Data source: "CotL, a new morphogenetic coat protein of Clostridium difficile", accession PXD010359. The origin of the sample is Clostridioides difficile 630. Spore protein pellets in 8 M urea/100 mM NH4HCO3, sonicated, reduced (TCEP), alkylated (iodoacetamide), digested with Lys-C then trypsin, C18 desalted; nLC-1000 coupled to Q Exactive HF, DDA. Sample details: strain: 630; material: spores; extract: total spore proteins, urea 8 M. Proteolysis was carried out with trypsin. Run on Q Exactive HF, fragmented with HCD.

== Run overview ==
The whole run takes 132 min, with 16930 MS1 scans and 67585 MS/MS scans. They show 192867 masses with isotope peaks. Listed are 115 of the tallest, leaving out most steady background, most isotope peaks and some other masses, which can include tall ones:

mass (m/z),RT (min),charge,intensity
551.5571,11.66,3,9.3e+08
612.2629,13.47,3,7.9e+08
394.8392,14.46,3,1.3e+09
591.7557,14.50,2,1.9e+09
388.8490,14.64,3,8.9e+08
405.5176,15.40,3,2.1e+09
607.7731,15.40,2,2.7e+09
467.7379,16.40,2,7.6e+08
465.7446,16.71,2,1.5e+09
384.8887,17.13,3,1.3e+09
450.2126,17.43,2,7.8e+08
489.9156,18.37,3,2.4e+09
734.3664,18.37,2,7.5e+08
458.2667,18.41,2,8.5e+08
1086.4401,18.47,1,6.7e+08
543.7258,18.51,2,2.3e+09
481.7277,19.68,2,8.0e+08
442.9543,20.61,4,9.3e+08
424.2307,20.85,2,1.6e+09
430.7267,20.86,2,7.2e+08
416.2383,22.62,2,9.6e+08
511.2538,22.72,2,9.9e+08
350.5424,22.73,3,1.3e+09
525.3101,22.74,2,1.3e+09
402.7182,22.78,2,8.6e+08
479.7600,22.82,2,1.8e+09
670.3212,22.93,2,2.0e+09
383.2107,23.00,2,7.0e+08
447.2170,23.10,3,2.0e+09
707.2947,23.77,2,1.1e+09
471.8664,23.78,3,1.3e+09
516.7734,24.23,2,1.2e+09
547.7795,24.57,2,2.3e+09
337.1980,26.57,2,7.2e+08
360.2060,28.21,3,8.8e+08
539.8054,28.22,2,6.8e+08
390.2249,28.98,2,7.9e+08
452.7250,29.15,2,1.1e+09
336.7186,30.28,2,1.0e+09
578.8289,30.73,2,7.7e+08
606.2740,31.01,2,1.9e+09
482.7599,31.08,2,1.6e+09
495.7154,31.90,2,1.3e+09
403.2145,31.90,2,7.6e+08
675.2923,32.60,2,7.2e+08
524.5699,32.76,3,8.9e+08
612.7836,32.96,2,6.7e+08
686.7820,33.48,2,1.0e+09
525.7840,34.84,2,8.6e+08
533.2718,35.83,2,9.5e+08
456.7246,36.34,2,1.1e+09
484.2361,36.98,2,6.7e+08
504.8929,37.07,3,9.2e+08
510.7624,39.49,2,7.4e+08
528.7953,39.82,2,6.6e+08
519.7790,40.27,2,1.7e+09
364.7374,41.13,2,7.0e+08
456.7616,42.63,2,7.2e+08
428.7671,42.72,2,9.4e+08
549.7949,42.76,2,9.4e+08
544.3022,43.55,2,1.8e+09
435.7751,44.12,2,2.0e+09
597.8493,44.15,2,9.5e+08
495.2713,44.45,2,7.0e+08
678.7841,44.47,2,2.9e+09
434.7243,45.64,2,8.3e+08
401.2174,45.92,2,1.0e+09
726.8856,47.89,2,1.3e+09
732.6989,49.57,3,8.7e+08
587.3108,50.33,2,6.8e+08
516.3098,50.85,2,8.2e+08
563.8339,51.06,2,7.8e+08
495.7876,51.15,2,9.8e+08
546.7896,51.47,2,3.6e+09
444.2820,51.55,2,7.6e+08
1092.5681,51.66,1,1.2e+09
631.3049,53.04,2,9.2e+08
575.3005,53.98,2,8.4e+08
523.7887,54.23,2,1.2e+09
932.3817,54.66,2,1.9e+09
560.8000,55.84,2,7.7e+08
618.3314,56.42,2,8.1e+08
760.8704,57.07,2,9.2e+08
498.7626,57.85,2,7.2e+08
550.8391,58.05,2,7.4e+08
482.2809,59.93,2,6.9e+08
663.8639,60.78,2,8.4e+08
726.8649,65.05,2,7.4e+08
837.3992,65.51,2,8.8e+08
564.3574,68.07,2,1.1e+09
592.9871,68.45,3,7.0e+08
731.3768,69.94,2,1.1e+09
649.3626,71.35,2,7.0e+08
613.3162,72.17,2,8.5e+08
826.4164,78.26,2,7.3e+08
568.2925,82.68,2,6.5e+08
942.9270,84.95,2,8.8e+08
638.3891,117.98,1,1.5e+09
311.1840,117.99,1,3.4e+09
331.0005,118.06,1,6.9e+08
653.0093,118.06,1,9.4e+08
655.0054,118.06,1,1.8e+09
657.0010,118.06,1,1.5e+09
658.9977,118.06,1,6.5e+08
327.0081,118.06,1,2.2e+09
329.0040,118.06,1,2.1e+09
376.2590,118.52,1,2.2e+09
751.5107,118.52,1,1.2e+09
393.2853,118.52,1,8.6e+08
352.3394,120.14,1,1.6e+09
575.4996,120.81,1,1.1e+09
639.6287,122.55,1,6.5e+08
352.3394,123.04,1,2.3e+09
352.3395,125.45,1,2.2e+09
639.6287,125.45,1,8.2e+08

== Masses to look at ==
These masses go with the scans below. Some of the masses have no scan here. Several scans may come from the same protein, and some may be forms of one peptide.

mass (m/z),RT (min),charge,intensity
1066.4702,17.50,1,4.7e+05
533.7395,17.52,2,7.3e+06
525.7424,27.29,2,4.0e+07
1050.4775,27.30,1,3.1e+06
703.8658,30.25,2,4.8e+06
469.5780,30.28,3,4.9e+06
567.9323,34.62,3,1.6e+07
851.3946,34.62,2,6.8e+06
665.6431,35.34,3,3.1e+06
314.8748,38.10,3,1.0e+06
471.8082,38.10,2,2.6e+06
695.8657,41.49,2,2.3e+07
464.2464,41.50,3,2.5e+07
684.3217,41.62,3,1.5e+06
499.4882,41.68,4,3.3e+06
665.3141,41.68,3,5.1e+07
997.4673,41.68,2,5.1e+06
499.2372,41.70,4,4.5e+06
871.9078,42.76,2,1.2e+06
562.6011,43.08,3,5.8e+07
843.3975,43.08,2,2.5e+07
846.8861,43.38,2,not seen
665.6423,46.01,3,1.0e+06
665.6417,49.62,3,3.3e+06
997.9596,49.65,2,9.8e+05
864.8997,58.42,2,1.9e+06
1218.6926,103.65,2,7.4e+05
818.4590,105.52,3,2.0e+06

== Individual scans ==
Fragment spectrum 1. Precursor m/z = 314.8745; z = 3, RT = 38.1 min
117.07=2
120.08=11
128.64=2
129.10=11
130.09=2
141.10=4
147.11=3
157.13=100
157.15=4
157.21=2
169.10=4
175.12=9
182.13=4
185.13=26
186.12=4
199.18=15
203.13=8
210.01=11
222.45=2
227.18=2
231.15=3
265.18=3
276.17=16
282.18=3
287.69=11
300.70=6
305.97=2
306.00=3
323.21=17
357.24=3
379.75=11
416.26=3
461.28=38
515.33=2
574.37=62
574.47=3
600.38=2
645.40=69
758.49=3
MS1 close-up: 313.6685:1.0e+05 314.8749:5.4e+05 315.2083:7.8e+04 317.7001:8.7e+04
What it could be:
  ALLALK(cam)TR	fairly confident
From: Aldehyde-alcohol dehydrogenase (adhE_1, A0AB74Q8D4)
Fragment ions: a2 (157.13), y1 (175.12), b2 (185.13), internal LL-CO (199.18), internal LL (227.18), y3++ (231.15), y2 (276.17), y4++ (287.69), y5++ (323.21), y6++ (379.75), y3 (461.28), y4 (574.37), y5 (645.40), y6 (758.49)

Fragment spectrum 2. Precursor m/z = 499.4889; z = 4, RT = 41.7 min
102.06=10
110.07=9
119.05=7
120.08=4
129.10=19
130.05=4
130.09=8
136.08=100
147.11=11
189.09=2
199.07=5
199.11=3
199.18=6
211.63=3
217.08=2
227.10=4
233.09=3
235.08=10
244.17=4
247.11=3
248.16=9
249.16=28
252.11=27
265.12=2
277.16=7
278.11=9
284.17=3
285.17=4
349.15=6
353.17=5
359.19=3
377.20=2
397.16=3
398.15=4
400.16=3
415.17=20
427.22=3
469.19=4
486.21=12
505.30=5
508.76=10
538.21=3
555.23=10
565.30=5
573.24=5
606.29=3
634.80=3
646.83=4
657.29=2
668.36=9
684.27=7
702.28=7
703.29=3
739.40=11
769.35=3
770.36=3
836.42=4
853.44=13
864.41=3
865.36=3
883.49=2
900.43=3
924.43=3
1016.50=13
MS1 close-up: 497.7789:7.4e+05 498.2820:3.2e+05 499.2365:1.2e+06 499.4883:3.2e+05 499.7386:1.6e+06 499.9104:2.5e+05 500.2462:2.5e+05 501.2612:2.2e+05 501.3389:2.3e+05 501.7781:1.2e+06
What it could be:
  NHYASEYIYNAYKETK at M+1	confident
From: Aldehyde-alcohol dehydrogenase (adhE_1, A0AB74Q8D4)
Fragment ions: E immonium (102.06), H immonium (110.07), y1-H2O (129.10), y1-NH3 (130.09), Y immonium (136.08), y1 (147.11), internal SE-CO (189.09), internal SE-H2O (199.07), internal SE (217.08), b2-NH3 (235.08), y2 (248.16), internal YI-CO (249.16), b2 (252.11), internal YI (277.16), internal YN (278.11), internal YNA (349.15), y3-H2O (359.19), y3 (377.20), b3-H2O (397.16), b3-NH3 (398.15), b3 (415.17), y7++ (427.22), b4-NH3 (469.19), b4 (486.21), y4 (505.30), y8++ (508.76), b5-H2O (555.23), y9++ (565.30), b5 (573.24), y10++ (646.83), y5 (668.36), b6-H2O (684.27), b6 (702.28), y6 (739.40), y7-NH3 (836.42), y7 (853.44), b7 (865.36), y8 (1016.50)

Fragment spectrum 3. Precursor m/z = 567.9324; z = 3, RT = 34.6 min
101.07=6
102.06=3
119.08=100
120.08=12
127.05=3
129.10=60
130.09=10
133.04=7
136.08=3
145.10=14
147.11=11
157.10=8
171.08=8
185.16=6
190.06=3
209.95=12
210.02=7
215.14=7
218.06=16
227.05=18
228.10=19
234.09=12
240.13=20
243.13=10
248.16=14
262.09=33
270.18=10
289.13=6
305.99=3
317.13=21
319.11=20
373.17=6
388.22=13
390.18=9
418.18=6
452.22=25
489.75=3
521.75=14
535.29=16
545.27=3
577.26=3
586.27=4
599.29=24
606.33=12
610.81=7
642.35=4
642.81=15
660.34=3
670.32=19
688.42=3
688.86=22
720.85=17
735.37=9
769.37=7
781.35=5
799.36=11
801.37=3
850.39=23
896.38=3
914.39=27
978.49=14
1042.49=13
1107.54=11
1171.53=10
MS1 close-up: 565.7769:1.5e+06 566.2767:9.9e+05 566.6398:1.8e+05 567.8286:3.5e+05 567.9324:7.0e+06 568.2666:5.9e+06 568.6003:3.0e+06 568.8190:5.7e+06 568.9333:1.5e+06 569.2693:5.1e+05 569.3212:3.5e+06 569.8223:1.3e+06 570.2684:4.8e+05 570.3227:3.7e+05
What it could be:
  TC(cam)GVIEKDEAFGM(ox)TK	confident
From: Aldehyde-alcohol dehydrogenase (adhE_1, A0AB74Q8D4)
Fragment ions: E immonium (102.06), F immonium (120.08), y1-H2O (129.10), y1-NH3 (130.09), C(cam) immonium (133.04), y1 (147.11), a2 (234.09), y2 (248.16), b2 (262.09), internal GVI (270.18), internal C(cam)GV (317.13), b3 (319.11), internal EKD (373.17), y4-CH4SO (388.22), a4 (390.18), b4 (418.18), y4 (452.22), y9-CH4SO++ (489.75), y9++ (521.75), y5-CH4SO (535.29), y10-H2O++ (577.26), y10++ (586.27), y5 (599.29), y6-CH4SO (606.33), y11-CH4SO++ (610.81), y11++ (642.81), y6 (670.32), y13-CH4SO++ (688.86), y13++ (720.85), y7-CH4SO (735.37), y7-H2O (781.35), y7 (799.36), y8-CH4SO (850.39), y8-H2O (896.38), y8 (914.39), y9-CH4SO (978.49), y9 (1042.49), y10-CH4SO (1107.54), y10 (1171.53)

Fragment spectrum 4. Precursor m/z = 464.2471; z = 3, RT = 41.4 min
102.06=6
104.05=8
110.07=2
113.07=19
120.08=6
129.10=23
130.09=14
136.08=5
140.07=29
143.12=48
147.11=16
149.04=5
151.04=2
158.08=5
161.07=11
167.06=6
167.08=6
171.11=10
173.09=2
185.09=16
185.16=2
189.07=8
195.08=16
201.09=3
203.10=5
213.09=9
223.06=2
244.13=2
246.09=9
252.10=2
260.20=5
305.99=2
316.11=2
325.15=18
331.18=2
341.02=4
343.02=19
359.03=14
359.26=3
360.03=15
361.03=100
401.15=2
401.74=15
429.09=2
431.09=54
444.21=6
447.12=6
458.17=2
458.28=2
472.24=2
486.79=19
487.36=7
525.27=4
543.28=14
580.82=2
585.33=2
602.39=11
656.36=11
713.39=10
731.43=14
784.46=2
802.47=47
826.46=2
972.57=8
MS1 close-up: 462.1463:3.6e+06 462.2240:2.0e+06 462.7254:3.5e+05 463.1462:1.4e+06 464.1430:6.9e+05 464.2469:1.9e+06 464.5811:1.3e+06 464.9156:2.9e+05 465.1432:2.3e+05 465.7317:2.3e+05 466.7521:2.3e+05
What it could be:
  ETGMGIAEDKVIK	confident
From: Aldehyde-alcohol dehydrogenase (adhE_1, A0AB74Q8D4)
Fragment ions: a1 (102.06), M immonium (104.05), y1-H2O (129.10), y1-NH3 (130.09), y1 (147.11), a2 (203.10), b2-H2O (213.09), internal GMG (246.09), y2 (260.20), internal AED (316.11), y3 (359.26), b4-H2O (401.15), y7++ (401.74), internal AEDK (444.21), b5-H2O (458.17), y8++ (458.28), internal EDKV (472.24), y9++ (486.79), y4 (487.36), y11++ (580.82), y5 (602.39), y6 (731.43), y7-H2O (784.46), y7 (802.47), y9 (972.57)

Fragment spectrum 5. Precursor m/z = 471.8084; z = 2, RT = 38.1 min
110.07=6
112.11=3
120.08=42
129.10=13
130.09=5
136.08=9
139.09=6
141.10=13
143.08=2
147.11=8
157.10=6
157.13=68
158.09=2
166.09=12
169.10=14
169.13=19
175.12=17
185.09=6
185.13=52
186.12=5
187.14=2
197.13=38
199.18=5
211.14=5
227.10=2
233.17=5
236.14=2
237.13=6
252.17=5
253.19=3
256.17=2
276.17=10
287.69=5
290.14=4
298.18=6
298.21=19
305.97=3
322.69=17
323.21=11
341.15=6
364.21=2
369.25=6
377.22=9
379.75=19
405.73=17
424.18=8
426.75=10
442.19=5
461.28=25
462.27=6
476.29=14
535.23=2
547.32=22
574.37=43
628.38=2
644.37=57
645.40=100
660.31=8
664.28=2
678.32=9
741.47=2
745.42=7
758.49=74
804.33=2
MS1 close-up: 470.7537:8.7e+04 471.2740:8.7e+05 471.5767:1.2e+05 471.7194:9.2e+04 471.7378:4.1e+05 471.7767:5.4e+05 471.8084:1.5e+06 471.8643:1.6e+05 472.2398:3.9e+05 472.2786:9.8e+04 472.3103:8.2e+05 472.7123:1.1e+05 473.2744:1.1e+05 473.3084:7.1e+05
Same neutral mass as scan 1, in a different charge state and at about the same time. Shared peaks include scan 1's y2, y3, y4, y4++, y5, y5++, y6 and y6++.
What it could be:
  ALLALK(cam)TR	fairly confident
From: Aldehyde-alcohol dehydrogenase (adhE_1, A0AB74Q8D4)
Fragment ions: a2 (157.13), y1-NH3 (158.09), y1 (175.12), b2 (185.13), y2 (276.17), y4++ (287.69), b3 (298.21), y5++ (323.21), b4 (369.25), y6++ (379.75), y3 (461.28), y4 (574.37), y5-NH3 (628.38), y5 (645.40), y6-NH3 (741.47), y6 (758.49)

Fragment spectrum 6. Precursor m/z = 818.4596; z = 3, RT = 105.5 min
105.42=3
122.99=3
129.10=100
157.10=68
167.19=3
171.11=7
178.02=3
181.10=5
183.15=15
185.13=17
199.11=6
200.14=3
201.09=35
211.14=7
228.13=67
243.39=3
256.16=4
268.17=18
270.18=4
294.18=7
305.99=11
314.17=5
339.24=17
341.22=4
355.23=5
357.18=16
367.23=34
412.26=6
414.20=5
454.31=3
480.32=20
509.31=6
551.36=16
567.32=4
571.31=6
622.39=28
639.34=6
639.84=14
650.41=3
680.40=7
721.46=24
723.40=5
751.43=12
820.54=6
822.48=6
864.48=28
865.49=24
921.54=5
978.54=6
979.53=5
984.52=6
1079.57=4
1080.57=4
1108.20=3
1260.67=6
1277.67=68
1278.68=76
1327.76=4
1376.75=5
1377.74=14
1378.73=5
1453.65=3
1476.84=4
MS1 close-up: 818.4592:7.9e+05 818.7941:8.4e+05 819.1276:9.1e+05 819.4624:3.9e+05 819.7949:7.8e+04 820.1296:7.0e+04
What it could be:
  (carb)-IAEPIGVIAAVVPTTNPTSTAIFK	tentative
From: Aldehyde-alcohol dehydrogenase (adhE_1, A0AB74Q8D4), if the peptide is right
Fragment ions: a1 (129.10), b1 (157.10), internal IG (171.11), internal PT-H2O (181.10), internal PI-CO (183.15), internal IA (185.13), internal PT (199.11), a2 (200.14), internal AE (201.09), internal PI (211.14), b2 (228.13), internal IAA (256.16), internal PIG (268.17), internal IGV (270.18), y2 (294.18), internal GVIA (341.22), internal VIAA (355.23), b3 (357.18), internal PIGV (367.23), internal PTTN (414.20), internal PIGVI (480.32), internal PIGVIA (551.36), b5 (567.32), internal PTSTAI (571.31), y12++ (639.34), b7 (723.40), y8 (864.48), y9 (978.54), y10 (1079.57), y10 isotope (1080.57), y12-NH3 (1260.67), y12 (1277.67), y12 isotope (1278.68), y13 (1376.75)

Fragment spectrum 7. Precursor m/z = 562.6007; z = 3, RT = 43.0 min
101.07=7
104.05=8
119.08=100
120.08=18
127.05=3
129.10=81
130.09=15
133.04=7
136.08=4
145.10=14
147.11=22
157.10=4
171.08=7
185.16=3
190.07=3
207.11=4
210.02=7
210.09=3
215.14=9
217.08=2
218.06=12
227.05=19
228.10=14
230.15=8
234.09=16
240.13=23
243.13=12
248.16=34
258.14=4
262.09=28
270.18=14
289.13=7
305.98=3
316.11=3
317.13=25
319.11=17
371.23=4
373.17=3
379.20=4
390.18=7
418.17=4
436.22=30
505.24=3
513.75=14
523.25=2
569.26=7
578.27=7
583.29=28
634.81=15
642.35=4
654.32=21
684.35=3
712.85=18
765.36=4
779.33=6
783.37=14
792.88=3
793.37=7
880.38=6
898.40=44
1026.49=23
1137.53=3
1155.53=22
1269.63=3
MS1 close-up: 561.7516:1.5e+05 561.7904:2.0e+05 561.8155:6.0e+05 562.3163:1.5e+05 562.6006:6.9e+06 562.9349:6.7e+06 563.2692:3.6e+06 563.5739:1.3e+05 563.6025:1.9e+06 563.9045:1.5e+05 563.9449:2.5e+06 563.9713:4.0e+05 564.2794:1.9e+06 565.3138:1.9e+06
Against scan 3, the neutral mass is about 16.00 Da lighter. The peaks in common include that scan's b2, b3, b4, y1 and y2. Moved by the same mass: scan 3's y4 to 436.22, y5 to 583.29, y6 to 654.32, y7 to 783.37, y8 to 898.40.
What it could be:
  TC(cam)GVIEKDEAFGMTK	confident
From: Aldehyde-alcohol dehydrogenase (adhE_1, A0AB74Q8D4)
Fragment ions: M immonium (104.05), F immonium (120.08), y1-H2O (129.10), y1-NH3 (130.09), C(cam) immonium (133.04), y1 (147.11), internal GV (157.10), internal C(cam)G-CO (190.07), internal IE-CO (215.14), internal C(cam)G (218.06), y2-H2O (230.15), a2 (234.09), internal EK-H2O (240.13), internal IE (243.13), y2 (248.16), internal EK (258.14), b2 (262.09), internal GVI (270.18), internal DEA (316.11), internal C(cam)GV (317.13), b3 (319.11), internal IEK (371.23), internal EKD (373.17), y3 (379.20), a4 (390.18), b4 (418.17), y4 (436.22), y9-NH3++ (505.24), y9++ (513.75), y10-H2O++ (569.26), y10++ (578.27), y5 (583.29), y11++ (634.81), y6 (654.32), y12++ (684.35), y13++ (712.85), y7-H2O (765.36), y7 (783.37), y14++ (792.88), y8 (898.40), y9 (1026.49), y10-H2O (1137.53), y10 (1155.53)

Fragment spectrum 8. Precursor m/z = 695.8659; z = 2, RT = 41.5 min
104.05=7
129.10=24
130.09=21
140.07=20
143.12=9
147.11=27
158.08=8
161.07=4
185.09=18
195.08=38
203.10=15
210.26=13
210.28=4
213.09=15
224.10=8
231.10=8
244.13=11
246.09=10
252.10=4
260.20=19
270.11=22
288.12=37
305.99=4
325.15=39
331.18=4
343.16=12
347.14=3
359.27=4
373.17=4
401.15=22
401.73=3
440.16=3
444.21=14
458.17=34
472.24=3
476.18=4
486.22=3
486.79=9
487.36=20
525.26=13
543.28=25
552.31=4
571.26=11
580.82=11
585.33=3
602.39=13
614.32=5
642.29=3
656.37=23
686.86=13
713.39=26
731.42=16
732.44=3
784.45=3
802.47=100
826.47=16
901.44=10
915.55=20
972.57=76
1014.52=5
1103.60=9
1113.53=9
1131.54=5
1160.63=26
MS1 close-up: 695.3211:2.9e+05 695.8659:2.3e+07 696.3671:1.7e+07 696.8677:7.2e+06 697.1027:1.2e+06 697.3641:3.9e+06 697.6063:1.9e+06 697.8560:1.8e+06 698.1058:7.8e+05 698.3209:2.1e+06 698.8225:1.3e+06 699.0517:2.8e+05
Same neutral mass as scan 4, at another charge and at about the same time. Recurring here: scan 4's y4, y5, y6, y7, y7++, y9, y9++ and y11++.
What it could be:
  ETGMGIAEDKVIK	confident
From: Aldehyde-alcohol dehydrogenase (adhE_1, A0AB74Q8D4)
Fragment ions: M immonium (104.05), y1-H2O (129.10), y1-NH3 (130.09), y1 (147.11), a2 (203.10), b2-H2O (213.09), b2 (231.10), internal DK (244.13), internal GMG (246.09), y2 (260.20), b3-H2O (270.11), b3 (288.12), y3 (359.27), internal EDK (373.17), b4-H2O (401.15), y7++ (401.73), internal AEDK (444.21), b5-H2O (458.17), internal EDKV (472.24), b5 (476.18), y9++ (486.79), y4 (487.36), y10++ (552.31), b6-H2O (571.26), y11++ (580.82), y5 (602.39), b7-H2O (642.29), parent-H2O++ (686.86), y6 (731.42), y7-H2O (784.45), y7 (802.47), y8 (915.55), y9 (972.57), y10 (1103.60), b11-H2O (1113.53), b11 (1131.54), y11 (1160.63)

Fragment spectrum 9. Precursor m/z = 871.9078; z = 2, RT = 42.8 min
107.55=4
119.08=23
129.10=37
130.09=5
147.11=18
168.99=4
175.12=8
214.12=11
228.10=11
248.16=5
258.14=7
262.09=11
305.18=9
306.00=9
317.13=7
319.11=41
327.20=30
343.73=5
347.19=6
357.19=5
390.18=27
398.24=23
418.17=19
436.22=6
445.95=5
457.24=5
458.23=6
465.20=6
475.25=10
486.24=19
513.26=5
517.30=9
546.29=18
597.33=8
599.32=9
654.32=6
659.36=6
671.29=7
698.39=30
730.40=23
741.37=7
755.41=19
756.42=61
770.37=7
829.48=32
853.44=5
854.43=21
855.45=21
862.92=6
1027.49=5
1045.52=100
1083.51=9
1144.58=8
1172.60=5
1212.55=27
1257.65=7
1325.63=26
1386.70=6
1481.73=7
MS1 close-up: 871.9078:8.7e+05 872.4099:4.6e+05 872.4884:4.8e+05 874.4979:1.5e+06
Relative to scan 7, this peptide measures about 57.02 Da heavier. Shared peaks include that scan's b2, b3, b4, y1, y2 and y4. Moved by the same mass, divided by the ion's charge: that scan's y9 to 1083.51, y10 to 1212.55, y13++ to 741.37.
What it could be:
  TC(cam)GVIEK(cam)DEAFGMTK	tentative
  TC(cam)GVIEKDE(cam)AFGMTK	doubtful
  TC(cam)GVIEKD(cam)EAFGMTK	doubtful
The doubt is over which residue is modified.
From: Aldehyde-alcohol dehydrogenase (adhE_1, A0AB74Q8D4), if the peptide is right
Fragment ions for the leading candidate: y1-H2O (129.10), y1-NH3 (130.09), y1 (147.11), y2 (248.16), b2 (262.09), internal C(cam)GV (317.13), b3 (319.11), a4 (390.18), b4 (418.17), y4 (436.22), y13++ (741.37), y9 (1083.51), y10 (1212.55), y11 (1325.63), y13 (1481.73)

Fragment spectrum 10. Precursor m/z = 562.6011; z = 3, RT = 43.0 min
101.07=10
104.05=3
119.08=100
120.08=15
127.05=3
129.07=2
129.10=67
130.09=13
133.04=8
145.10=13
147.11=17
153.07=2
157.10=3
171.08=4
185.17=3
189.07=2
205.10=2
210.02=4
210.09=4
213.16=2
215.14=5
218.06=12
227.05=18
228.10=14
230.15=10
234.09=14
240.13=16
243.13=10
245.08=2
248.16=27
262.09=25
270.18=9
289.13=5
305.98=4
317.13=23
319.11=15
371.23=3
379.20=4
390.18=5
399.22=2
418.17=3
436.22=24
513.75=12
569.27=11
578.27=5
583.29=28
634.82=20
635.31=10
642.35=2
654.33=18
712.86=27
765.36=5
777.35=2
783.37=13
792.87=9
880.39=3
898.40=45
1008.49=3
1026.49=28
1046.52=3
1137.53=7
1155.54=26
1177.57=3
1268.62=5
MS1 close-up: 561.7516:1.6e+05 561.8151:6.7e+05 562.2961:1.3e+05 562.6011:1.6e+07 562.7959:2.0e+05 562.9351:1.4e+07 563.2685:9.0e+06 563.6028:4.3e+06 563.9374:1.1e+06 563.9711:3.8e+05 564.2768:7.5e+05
The same precursor as scan 7 and at about the same time. Recurring here: that scan's y8, y9, y9++, y10, y10++, y11++, y13++ and y14++.
What it could be:
  TC(cam)GVIEKDEAFGMTK	confident
From: Aldehyde-alcohol dehydrogenase (adhE_1, A0AB74Q8D4)
Fragment ions: M immonium (104.05), F immonium (120.08), y1-H2O (129.10), y1-NH3 (130.09), C(cam) immonium (133.04), y1 (147.11), internal GV (157.10), internal VI-CO (185.17), internal GM (189.07), internal VI (213.16), internal IE-CO (215.14), internal C(cam)G (218.06), y2-H2O (230.15), a2 (234.09), internal IE (243.13), internal DE (245.08), y2 (248.16), b2 (262.09), internal GVI (270.18), internal C(cam)GV (317.13), b3 (319.11), internal IEK (371.23), y3 (379.20), a4 (390.18), internal GVIE (399.22), b4 (418.17), y4 (436.22), y9++ (513.75), y10-H2O++ (569.27), y10++ (578.27), y5 (583.29), y11++ (634.82), y6 (654.33), y13++ (712.86), y7-H2O (765.36), y7 (783.37), y14++ (792.87), y8-H2O (880.39), y8 (898.40), y9-H2O (1008.49), y9 (1026.49), y10-H2O (1137.53), y10 (1155.54), y11 (1268.62)

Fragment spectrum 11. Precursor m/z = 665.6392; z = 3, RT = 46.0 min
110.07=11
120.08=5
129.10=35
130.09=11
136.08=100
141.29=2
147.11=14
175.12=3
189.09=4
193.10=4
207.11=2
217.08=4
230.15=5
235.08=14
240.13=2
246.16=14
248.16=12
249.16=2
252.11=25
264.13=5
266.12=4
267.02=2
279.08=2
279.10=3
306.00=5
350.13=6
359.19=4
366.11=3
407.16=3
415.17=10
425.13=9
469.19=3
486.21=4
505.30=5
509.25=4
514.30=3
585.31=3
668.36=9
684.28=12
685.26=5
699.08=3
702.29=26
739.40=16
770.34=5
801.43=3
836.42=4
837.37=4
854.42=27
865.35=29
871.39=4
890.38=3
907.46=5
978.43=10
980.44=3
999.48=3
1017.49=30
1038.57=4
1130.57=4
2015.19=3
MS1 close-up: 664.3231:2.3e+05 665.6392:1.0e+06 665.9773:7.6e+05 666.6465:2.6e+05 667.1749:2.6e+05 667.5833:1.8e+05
What it could be:
  NHYASEYIYN(deam)AYKETK	confident
From: Aldehyde-alcohol dehydrogenase (adhE_1, A0AB74Q8D4)
Fragment ions: H immonium (110.07), y1-H2O (129.10), y1-NH3 (130.09), Y immonium (136.08), y1 (147.11), internal SE-CO (189.09), internal SE (217.08), y2-H2O (230.15), b2-NH3 (235.08), y2 (248.16), b2 (252.11), internal YN(deam) (279.10), internal YN(deam)A (350.13), y3-H2O (359.19), b3 (415.17), b4-NH3 (469.19), b4 (486.21), y4 (505.30), y8++ (509.25), y5 (668.36), b6-H2O (684.28), b6-NH3 (685.26), b6 (702.29), y6 (739.40), y7-H2O (836.42), y7 (854.42), b7 (865.35), b8 (978.43), y8-H2O (999.48), y8 (1017.49), y9 (1130.57)

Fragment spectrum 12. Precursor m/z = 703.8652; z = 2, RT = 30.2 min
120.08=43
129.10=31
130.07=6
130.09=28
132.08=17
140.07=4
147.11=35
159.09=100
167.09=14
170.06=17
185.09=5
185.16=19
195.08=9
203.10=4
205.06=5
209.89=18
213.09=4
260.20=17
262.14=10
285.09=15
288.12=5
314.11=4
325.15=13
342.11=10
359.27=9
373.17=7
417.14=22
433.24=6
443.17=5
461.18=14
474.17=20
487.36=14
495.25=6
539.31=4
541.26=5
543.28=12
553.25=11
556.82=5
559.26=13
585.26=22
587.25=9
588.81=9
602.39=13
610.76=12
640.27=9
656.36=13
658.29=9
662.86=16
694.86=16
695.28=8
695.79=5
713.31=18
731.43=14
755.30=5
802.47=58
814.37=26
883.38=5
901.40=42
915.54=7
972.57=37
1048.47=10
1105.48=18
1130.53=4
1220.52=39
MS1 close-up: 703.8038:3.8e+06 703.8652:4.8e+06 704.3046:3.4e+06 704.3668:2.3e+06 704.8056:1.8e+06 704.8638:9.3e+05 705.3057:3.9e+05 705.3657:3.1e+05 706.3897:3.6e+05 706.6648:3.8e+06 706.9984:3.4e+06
Compared with scan 4, this peptide measures about 16.00 Da heavier. Shared peaks include that scan's y1, y2, y3, y4, y5, y6, y7 and y9. Shifted by that mass, divided by the ion's charge: that scan's y11++ to 588.81.
What it could be:
  ETGM(ox)GIAEDKVIK	confident
From: Aldehyde-alcohol dehydrogenase (adhE_1, A0AB74Q8D4)
Fragment ions: y1-H2O (129.10), y1-NH3 (130.09), y1 (147.11), a2 (203.10), b2-H2O (213.09), y2 (260.20), b3 (288.12), y3 (359.27), internal EDK (373.17), b4-H2O (417.14), b5-H2O (474.17), y4 (487.36), b6-H2O (587.25), y11++ (588.81), y5 (602.39), b7-H2O (658.29), parent-H2O++ (694.86), y6 (731.43), y7 (802.47), y9 (972.57), b10 (1048.47)

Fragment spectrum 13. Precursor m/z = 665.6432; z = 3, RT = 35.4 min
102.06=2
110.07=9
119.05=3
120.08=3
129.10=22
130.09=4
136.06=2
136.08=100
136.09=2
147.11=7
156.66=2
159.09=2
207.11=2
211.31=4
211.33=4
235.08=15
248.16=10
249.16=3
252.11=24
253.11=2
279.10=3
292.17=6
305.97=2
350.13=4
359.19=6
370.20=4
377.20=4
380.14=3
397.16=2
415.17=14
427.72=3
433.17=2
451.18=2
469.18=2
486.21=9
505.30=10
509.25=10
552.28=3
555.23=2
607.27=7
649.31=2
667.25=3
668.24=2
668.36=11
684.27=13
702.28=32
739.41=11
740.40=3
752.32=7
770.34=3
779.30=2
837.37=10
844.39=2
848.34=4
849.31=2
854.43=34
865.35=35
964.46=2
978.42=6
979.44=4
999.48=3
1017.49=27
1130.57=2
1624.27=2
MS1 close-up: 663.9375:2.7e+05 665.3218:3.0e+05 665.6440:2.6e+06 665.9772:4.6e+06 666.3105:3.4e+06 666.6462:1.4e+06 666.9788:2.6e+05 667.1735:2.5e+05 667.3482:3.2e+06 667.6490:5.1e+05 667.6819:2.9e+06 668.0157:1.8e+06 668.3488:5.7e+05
Same precursor as scan 11, but 11 min earlier. The peaks in common include that scan's y1, y2, y4, y5, y7, y8, y8++ and y9.
What it could be:
  NHYASEYIYN(deam)AYKETK	confident
From: Aldehyde-alcohol dehydrogenase (adhE_1, A0AB74Q8D4)
Fragment ions: E immonium (102.06), H immonium (110.07), y1-H2O (129.10), y1-NH3 (130.09), Y immonium (136.08), y1 (147.11), b2-NH3 (235.08), y2 (248.16), b2 (252.11), internal YN(deam) (279.10), internal YK (292.17), internal YN(deam)A (350.13), y3-H2O (359.19), y6++ (370.20), y3 (377.20), internal SEY (380.14), b3-H2O (397.16), b3 (415.17), y7++ (427.72), internal YASE (451.18), b4-NH3 (469.18), b4 (486.21), y4 (505.30), y8++ (509.25), y5 (668.36), b6-H2O (684.27), b6 (702.28), y7 (854.43), b7 (865.35), y8-H2O (999.48), y8 (1017.49), y9 (1130.57)

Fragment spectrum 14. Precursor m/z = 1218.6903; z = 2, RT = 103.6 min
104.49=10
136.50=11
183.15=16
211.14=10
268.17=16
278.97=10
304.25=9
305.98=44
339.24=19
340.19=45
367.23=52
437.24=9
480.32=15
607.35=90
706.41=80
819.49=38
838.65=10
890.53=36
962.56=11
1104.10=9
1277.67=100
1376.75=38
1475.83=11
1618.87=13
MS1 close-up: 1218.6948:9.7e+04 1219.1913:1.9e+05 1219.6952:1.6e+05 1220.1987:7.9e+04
What it could be:
  (+26)-IAEPIGVIAAVVPTTNPTSTAIFK	tentative
From: Aldehyde-alcohol dehydrogenase (adhE_1, A0AB74Q8D4), if the peptide is right
Fragment ions: a2 (183.15), b2 (211.14), internal PIG (268.17), b3 (340.19), internal PIGV (367.23), b4 (437.24), internal PIGVI (480.32), b6 (607.35), b7 (706.41), b8 (819.49), b9 (890.53), y12 (1277.67), y13 (1376.75), y14 (1475.83)

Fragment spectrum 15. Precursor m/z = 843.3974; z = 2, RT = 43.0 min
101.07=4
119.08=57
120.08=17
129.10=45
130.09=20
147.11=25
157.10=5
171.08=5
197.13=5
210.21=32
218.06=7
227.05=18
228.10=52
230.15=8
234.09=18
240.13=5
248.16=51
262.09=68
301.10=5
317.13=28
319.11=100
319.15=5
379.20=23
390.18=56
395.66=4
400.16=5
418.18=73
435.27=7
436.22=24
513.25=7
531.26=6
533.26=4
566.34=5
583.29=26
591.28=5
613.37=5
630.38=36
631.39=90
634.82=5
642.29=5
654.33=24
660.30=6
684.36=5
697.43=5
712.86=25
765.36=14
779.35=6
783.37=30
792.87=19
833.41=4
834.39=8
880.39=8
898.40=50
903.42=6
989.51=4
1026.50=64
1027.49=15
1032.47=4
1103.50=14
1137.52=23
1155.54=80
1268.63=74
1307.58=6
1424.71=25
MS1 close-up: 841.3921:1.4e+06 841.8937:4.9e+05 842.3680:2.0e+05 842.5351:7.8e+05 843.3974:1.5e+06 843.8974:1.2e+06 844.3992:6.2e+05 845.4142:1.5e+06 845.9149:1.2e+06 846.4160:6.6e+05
The same neutral mass as scan 7, in a different charge state and at about the same time. Shared peaks include scan 7's y7, y8, y9, y10, y11++, y12++, y13++ and y14++.
What it could be:
  TC(cam)GVIEKDEAFGMTK	confident
From: Aldehyde-alcohol dehydrogenase (adhE_1, A0AB74Q8D4)
Fragment ions: F immonium (120.08), y1-H2O (129.10), y1-NH3 (130.09), y1 (147.11), internal GV (157.10), internal C(cam)G (218.06), y2-H2O (230.15), a2 (234.09), y2 (248.16), b2 (262.09), b3-H2O (301.10), internal C(cam)GV (317.13), b3 (319.11), y3 (379.20), a4 (390.18), b4-H2O (400.16), b4 (418.18), y4 (436.22), b5-H2O (513.25), b5 (531.26), y5 (583.29), y11++ (634.82), b6-H2O (642.29), y6 (654.33), b6 (660.30), y12++ (684.36), y13++ (712.86), y7-H2O (765.36), y7 (783.37), y14++ (792.87), parent-H2O++ (834.39), y8-H2O (880.39), y8 (898.40), b8 (903.42), y9 (1026.50), b9 (1032.47), b10 (1103.50), y10-H2O (1137.52), y10 (1155.54), y11 (1268.63), b12 (1307.58), y13 (1424.71)

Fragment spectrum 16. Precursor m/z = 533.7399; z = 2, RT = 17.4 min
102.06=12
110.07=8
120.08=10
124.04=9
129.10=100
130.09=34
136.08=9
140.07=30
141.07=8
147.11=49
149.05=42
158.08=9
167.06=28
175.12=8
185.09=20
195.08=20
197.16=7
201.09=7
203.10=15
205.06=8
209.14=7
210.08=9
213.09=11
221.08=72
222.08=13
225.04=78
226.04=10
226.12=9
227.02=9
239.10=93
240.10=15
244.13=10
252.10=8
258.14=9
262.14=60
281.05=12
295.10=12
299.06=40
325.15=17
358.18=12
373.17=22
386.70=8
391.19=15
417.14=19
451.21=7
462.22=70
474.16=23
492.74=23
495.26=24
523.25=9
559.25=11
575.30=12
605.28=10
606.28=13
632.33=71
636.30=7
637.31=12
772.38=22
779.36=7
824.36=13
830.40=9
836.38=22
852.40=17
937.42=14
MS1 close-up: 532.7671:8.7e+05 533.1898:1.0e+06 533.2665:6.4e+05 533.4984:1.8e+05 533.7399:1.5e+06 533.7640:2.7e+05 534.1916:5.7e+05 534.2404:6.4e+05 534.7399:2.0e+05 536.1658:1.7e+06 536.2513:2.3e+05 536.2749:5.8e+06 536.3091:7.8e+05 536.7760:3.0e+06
Against scan 12, the neutral mass is about 340.25 Da lighter. The peaks in common include that scan's y1. Shifted by that mass: scan 12's y5 to 262.14 (y2 here), y6 to 391.19 (y3 here), y7 to 462.22 (y4 here), y9 to 632.33 (y6 here).
What it could be:
  ETGM(ox)GIAEDK	confident
From: Aldehyde-alcohol dehydrogenase (adhE_1, A0AB74Q8D4)
Fragment ions: a1 (102.06), y1-H2O (129.10), y1-NH3 (130.09), y1 (147.11), a2 (203.10), b2-H2O (213.09), y2-H2O (244.13), y2 (262.14), y3-H2O (373.17), y3 (391.19), b4-H2O (417.14), y4 (462.22), b5-H2O (474.16), y5 (575.30), y6 (632.33), y8-CH4SO (772.38), y7 (779.36), y8 (836.38)

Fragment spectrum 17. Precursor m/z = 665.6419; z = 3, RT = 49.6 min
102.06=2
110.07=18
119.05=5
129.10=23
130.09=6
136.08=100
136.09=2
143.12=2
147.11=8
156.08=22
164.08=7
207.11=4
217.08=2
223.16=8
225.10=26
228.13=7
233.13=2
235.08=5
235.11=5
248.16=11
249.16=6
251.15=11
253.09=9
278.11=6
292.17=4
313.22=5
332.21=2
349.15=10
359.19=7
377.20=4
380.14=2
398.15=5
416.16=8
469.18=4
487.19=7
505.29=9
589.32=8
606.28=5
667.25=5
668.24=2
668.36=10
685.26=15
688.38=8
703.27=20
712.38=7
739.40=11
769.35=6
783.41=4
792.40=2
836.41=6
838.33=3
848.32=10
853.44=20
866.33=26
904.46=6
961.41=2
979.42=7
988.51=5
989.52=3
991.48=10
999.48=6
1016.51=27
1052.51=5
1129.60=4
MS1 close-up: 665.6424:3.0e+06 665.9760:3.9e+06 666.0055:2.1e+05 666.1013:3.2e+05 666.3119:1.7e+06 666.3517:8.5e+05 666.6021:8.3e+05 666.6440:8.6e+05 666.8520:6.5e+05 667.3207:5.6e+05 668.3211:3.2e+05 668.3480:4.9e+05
The same precursor as scan 13, but 14 min later. A modification may sit on another residue here, which would move the fragments between the two sites. The peaks in common include that scan's y1, y2, y3, y4 and y5.
What it could be:
  N(deam)HYASEYIYNAYKETK	confident
From: Aldehyde-alcohol dehydrogenase (adhE_1, A0AB74Q8D4)
Fragment ions: E immonium (102.06), H immonium (110.07), y1-H2O (129.10), y1-NH3 (130.09), Y immonium (136.08), y1 (147.11), internal YA-CO (207.11), internal SE (217.08), a2 (225.10), b2-H2O (235.08), internal YA (235.11), y2 (248.16), b2 (253.09), internal YN (278.11), internal YK (292.17), internal YNA (349.15), y3-H2O (359.19), y3 (377.20), internal SEY (380.14), b3-H2O (398.15), b3 (416.16), b4-H2O (469.18), b4 (487.19), y4 (505.29), y5 (668.36), b6-H2O (685.26), b6 (703.27), y6 (739.40), y7-NH3 (836.41), a7 (838.33), b7-H2O (848.32), y7 (853.44), b7 (866.33), b8-H2O (961.41), b8 (979.42), y8-NH3 (999.48), y8 (1016.51), y9 (1129.60)

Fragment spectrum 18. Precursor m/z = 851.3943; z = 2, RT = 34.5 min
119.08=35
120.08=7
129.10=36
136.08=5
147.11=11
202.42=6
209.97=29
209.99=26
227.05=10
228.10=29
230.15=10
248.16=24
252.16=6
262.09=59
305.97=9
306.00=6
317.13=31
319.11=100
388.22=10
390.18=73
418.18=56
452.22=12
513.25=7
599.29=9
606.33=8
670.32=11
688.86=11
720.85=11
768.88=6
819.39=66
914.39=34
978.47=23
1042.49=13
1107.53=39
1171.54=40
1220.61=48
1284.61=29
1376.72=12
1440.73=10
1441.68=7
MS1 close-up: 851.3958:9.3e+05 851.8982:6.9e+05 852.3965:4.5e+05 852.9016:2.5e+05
Same neutral mass as scan 3, in a different charge state and at about the same time. Recurring here: that scan's y2, y4, y5, y6, y8, y9, y10 and y13++.
What it could be:
  TC(cam)GVIEKDEAFGM(ox)TK	confident
From: Aldehyde-alcohol dehydrogenase (adhE_1, A0AB74Q8D4)
Fragment ions: F immonium (120.08), y1-H2O (129.10), y1 (147.11), y2-H2O (230.15), y2 (248.16), b2 (262.09), internal C(cam)GV (317.13), b3 (319.11), y4-CH4SO (388.22), a4 (390.18), b4 (418.18), y4 (452.22), b5-H2O (513.25), y5 (599.29), y6-CH4SO (606.33), y6 (670.32), y13-CH4SO++ (688.86), y13++ (720.85), parent-CH4SO++ (819.39), y8 (914.39), y9 (1042.49), y10-CH4SO (1107.53), y10 (1171.54), y11-CH4SO (1220.61), y11 (1284.61), y13-CH4SO (1376.72)

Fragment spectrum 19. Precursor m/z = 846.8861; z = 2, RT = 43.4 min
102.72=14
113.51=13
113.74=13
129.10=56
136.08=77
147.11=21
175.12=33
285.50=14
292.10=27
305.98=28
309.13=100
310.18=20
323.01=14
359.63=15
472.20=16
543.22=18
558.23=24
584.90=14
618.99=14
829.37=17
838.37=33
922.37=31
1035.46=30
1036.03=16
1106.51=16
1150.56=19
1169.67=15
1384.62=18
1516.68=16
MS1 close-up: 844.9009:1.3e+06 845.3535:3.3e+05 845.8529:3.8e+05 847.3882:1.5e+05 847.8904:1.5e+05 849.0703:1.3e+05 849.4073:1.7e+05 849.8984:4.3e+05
What it could be:
  NH(cam)YASEYIYNAYK	tentative
  (cam)-NHYASEYIYNAYK	doubtful
The doubt is over which residue is modified.
From: Aldehyde-alcohol dehydrogenase (adhE_1, A0AB74Q8D4), if the peptide is right
Fragment ions for the leading candidate: y1-H2O (129.10), Y immonium (136.08), y1 (147.11), b2-NH3 (292.10), b2 (309.13), y2 (310.18), b3 (472.20), parent-NH3++ (838.37), b7 (922.37), b8 (1035.46), y9 (1150.56), y11 (1384.62)

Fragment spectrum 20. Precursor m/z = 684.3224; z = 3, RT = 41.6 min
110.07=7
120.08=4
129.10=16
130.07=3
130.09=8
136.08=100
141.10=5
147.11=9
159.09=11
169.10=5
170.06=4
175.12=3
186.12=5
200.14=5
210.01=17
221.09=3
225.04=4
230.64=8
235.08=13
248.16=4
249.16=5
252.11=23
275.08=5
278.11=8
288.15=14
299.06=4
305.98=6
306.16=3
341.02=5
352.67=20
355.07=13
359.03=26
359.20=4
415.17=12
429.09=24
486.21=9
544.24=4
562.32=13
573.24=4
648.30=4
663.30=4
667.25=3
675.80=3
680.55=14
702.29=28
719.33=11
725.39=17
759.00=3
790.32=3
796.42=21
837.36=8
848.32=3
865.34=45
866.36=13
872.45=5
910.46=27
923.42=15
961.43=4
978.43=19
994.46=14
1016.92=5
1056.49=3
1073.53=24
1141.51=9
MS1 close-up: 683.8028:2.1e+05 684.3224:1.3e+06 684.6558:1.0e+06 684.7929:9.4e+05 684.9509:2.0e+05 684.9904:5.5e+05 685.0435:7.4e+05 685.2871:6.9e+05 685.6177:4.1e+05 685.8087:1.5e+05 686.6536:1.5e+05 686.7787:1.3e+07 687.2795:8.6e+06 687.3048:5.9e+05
Relative to scan 13, this peptide measures about 56.04 Da heavier. Recurring here: scan 13's b2, b3, b4, b6, b7, y1 and y2. Moved by the same mass: that scan's y7 to 910.46, y8 to 1073.53.
What it could be:
  NHYASEYIYNAYK(cam)ETK	leaning
From: Aldehyde-alcohol dehydrogenase (adhE_1, A0AB74Q8D4), if the peptide is right
Fragment ions: H immonium (110.07), y1-H2O (129.10), y1-NH3 (130.09), Y immonium (136.08), y1 (147.11), b2-NH3 (235.08), y2 (248.16), b2 (252.11), b5-H2O++ (278.11), y3-H2O (359.20), b3 (415.17), b4 (486.21), y4 (562.32), b5 (573.24), b6 (702.29), y5 (725.39), y6 (796.42), a7 (837.36), b7-NH3 (848.32), b7 (865.34), y7 (910.46), b8 (978.43), y8-NH3 (1056.49), y8 (1073.53), b9 (1141.51)

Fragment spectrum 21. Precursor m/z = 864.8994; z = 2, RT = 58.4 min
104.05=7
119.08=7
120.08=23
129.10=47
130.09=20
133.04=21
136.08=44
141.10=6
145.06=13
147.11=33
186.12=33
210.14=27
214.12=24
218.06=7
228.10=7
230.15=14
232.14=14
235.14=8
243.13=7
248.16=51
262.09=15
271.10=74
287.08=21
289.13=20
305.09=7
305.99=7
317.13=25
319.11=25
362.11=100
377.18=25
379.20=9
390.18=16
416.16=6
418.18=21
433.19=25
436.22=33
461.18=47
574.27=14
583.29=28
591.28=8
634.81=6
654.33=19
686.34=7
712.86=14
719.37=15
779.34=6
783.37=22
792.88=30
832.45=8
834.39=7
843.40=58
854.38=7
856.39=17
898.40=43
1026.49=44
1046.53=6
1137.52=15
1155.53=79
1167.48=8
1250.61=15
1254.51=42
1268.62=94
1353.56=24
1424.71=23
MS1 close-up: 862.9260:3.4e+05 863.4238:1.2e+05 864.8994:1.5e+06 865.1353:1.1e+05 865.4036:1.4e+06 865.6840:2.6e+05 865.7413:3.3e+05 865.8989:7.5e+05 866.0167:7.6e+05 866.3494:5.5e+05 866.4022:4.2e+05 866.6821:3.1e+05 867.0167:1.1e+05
Against scan 10, the neutral mass is about 43.00 Da heavier. Shared peaks include that scan's y7, y8, y9, y10, y11, y11++, y13++ and y14++. Shifted by that mass: that scan's b2 to 305.09, b3 to 362.11, b4 to 461.18.
What it could be:
  (carb)-TC(cam)GVIEKDEAFGMTK	fairly confident
From: Aldehyde-alcohol dehydrogenase (adhE_1, A0AB74Q8D4)
Fragment ions: M immonium (104.05), F immonium (120.08), y1-H2O (129.10), y1-NH3 (130.09), C(cam) immonium (133.04), b1 (145.06), y1 (147.11), internal C(cam)G (218.06), y2-H2O (230.15), internal IE (243.13), y2 (248.16), b2-H2O (287.08), b2 (305.09), internal C(cam)GV (317.13), b3 (362.11), y3 (379.20), a4 (433.19), y4 (436.22), b4 (461.18), b5 (574.27), y5 (583.29), y11++ (634.81), y6 (654.33), y13++ (712.86), y7 (783.37), y14++ (792.88), parent-NH3++ (856.39), y8 (898.40), y9 (1026.49), y10-H2O (1137.52), y10 (1155.53), y11-H2O (1250.61), y11 (1268.62), y13 (1424.71)

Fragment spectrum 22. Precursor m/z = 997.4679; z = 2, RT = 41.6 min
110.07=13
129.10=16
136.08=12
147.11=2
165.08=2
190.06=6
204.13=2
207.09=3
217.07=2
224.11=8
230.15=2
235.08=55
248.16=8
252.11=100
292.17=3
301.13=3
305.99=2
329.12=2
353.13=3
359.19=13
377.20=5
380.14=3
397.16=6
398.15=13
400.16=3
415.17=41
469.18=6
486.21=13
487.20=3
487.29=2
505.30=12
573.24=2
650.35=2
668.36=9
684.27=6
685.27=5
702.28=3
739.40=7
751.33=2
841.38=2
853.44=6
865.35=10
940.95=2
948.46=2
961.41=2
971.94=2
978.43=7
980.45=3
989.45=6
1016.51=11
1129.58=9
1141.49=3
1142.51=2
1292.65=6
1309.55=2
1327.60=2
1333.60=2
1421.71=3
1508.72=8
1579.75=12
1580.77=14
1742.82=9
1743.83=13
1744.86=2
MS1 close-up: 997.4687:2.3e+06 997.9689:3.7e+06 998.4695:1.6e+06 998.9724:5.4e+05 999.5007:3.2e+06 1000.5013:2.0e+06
Compared with scan 11, this peptide measures about 0.97 Da lighter. The peaks in common include that scan's b6, b7, b8, y1, y2, y4, y5 and y6. Moved by the same mass: scan 11's y7 to 853.44, y8 to 1016.51, y9 to 1129.58.
What it could be:
  NHYASEYIYNAYKETK	confident
From: Aldehyde-alcohol dehydrogenase (adhE_1, A0AB74Q8D4)
Fragment ions: H immonium (110.07), y1-H2O (129.10), Y immonium (136.08), y1 (147.11), a2 (224.11), y2-H2O (230.15), b2-NH3 (235.08), y2 (248.16), b2 (252.11), internal YK (292.17), internal HY (301.13), y3-H2O (359.19), y3 (377.20), b3-H2O (397.16), b3-NH3 (398.15), b3 (415.17), b4-NH3 (469.18), b4 (486.21), y4-H2O (487.29), y4 (505.30), b5 (573.24), y5-H2O (650.35), y5 (668.36), b6-H2O (684.27), b6-NH3 (685.27), b6 (702.28), y6 (739.40), y7 (853.44), b7 (865.35), b8-NH3 (961.41), b8 (978.43), y8 (1016.51), y9 (1129.58), b9 (1141.49), y10 (1292.65), b11-NH3 (1309.55), y11 (1421.71), y12 (1508.72), y13 (1579.75), y14 (1742.82), y14 isotope (1743.83)

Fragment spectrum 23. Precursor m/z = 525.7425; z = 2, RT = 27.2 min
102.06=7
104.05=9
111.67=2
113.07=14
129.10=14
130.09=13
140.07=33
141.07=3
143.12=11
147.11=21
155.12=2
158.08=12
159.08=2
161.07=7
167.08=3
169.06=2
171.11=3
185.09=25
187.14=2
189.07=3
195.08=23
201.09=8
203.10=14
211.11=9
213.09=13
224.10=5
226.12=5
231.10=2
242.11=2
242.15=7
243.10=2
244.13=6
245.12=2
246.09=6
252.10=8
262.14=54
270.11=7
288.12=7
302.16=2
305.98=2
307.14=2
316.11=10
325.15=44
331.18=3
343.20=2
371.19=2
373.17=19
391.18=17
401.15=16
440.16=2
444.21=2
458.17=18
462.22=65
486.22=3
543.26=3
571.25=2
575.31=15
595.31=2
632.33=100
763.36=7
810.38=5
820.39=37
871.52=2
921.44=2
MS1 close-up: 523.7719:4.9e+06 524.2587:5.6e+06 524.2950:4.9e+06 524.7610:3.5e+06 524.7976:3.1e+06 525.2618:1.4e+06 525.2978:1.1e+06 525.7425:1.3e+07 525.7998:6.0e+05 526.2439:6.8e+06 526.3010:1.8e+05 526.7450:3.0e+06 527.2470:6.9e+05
Relative to scan 16, the neutral mass is about 15.99 Da lighter. The peaks in common include that scan's y1, y2, y3, y4, y5 and y6. Moved by the same mass: scan 16's y7 to 763.36, y8 to 820.39.
What it could be:
  ETGMGIAEDK	confident
From: Aldehyde-alcohol dehydrogenase (adhE_1, A0AB74Q8D4)
Fragment ions: a1 (102.06), M immonium (104.05), y1-H2O (129.10), y1-NH3 (130.09), internal TG-H2O (141.07), internal GI-CO (143.12), y1 (147.11), internal TG (159.08), internal GM-CO (161.07), internal GI (171.11), internal GM (189.07), internal AE (201.09), a2 (203.10), b2-H2O (213.09), b2 (231.10), internal GIA (242.15), y2-H2O (244.13), y2-NH3 (245.12), internal GMG (246.09), y2 (262.14), b3-H2O (270.11), b3 (288.12), internal MGI (302.16), internal AED (316.11), internal GIAE (371.19), y3-H2O (373.17), y3 (391.18), b4-H2O (401.15), y4-H2O (444.21), b5-H2O (458.17), y4 (462.22), b6-H2O (571.25), y5 (575.31), y6 (632.33), y7 (763.36), y8 (820.39)

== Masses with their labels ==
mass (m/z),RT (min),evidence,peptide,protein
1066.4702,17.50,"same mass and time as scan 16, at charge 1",ETGM(ox)GIAEDK,Aldehyde-alcohol dehydrogenase (A0AB74Q8D4)
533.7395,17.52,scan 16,ETGM(ox)GIAEDK,Aldehyde-alcohol dehydrogenase (A0AB74Q8D4)
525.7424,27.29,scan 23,ETGMGIAEDK,Aldehyde-alcohol dehydrogenase (A0AB74Q8D4)
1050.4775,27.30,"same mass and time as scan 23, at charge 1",ETGMGIAEDK,Aldehyde-alcohol dehydrogenase (A0AB74Q8D4)
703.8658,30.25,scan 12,ETGM(ox)GIAEDKVIK,Aldehyde-alcohol dehydrogenase (A0AB74Q8D4)
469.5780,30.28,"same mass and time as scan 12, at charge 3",ETGM(ox)GIAEDKVIK,Aldehyde-alcohol dehydrogenase (A0AB74Q8D4)
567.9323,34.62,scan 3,TC(cam)GVIEKDEAFGM(ox)TK,Aldehyde-alcohol dehydrogenase (A0AB74Q8D4)
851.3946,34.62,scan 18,TC(cam)GVIEKDEAFGM(ox)TK,Aldehyde-alcohol dehydrogenase (A0AB74Q8D4)
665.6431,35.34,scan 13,NHYASEYIYN(deam)AYKETK,Aldehyde-alcohol dehydrogenase (A0AB74Q8D4)
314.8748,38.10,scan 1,ALLALK(cam)TR,Aldehyde-alcohol dehydrogenase (A0AB74Q8D4)
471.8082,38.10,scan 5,ALLALK(cam)TR,Aldehyde-alcohol dehydrogenase (A0AB74Q8D4)
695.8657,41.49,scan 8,ETGMGIAEDKVIK,Aldehyde-alcohol dehydrogenase (A0AB74Q8D4)
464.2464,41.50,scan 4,ETGMGIAEDKVIK,Aldehyde-alcohol dehydrogenase (A0AB74Q8D4)
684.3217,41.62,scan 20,NHYASEYIYNAYK(cam)ETK (uncertain),"Aldehyde-alcohol dehydrogenase (A0AB74Q8D4), if the peptide is right"
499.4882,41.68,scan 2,NHYASEYIYNAYKETK at M+1,Aldehyde-alcohol dehydrogenase (A0AB74Q8D4)
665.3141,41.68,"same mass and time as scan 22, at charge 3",NHYASEYIYNAYKETK,Aldehyde-alcohol dehydrogenase (A0AB74Q8D4)
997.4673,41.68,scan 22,NHYASEYIYNAYKETK,Aldehyde-alcohol dehydrogenase (A0AB74Q8D4)
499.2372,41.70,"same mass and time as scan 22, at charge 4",NHYASEYIYNAYKETK,Aldehyde-alcohol dehydrogenase (A0AB74Q8D4)
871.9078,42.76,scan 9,TC(cam)GVIEK(cam)DEAFGMTK (uncertain),"Aldehyde-alcohol dehydrogenase (A0AB74Q8D4), if the peptide is right"
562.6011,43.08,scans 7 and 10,TC(cam)GVIEKDEAFGMTK,Aldehyde-alcohol dehydrogenase (A0AB74Q8D4)
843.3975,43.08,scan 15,TC(cam)GVIEKDEAFGMTK,Aldehyde-alcohol dehydrogenase (A0AB74Q8D4)
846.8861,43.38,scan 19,NH(cam)YASEYIYNAYK (uncertain),"Aldehyde-alcohol dehydrogenase (A0AB74Q8D4), if the peptide is right"
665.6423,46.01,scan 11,NHYASEYIYN(deam)AYKETK,Aldehyde-alcohol dehydrogenase (A0AB74Q8D4)
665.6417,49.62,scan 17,N(deam)HYASEYIYNAYKETK,Aldehyde-alcohol dehydrogenase (A0AB74Q8D4)
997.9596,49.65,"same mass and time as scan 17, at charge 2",N(deam)HYASEYIYNAYKETK,Aldehyde-alcohol dehydrogenase (A0AB74Q8D4)
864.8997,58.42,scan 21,(carb)-TC(cam)GVIEKDEAFGMTK,Aldehyde-alcohol dehydrogenase (A0AB74Q8D4)
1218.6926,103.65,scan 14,(+26)-IAEPIGVIAAVVPTTNPTSTAIFK (only a guess),"Aldehyde-alcohol dehydrogenase (A0AB74Q8D4), if the peptide is right"
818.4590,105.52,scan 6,(carb)-IAEPIGVIAAVVPTTNPTSTAIFK (only a guess),"Aldehyde-alcohol dehydrogenase (A0AB74Q8D4), if the peptide is right"

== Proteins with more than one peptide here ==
- Scans 1, 2, 3, 4, 5, 7, 8, 10, 11, 12, 13, 15, 16, 17, 18, 21, 22 and 23: 5 peptides of Aldehyde-alcohol dehydrogenase (adhE_1, A0AB74Q8D4). These scans cover residues 78-121 and 146-153 of its 884 residues. Scans 6, 9, 14, 19 and 20 may belong here too.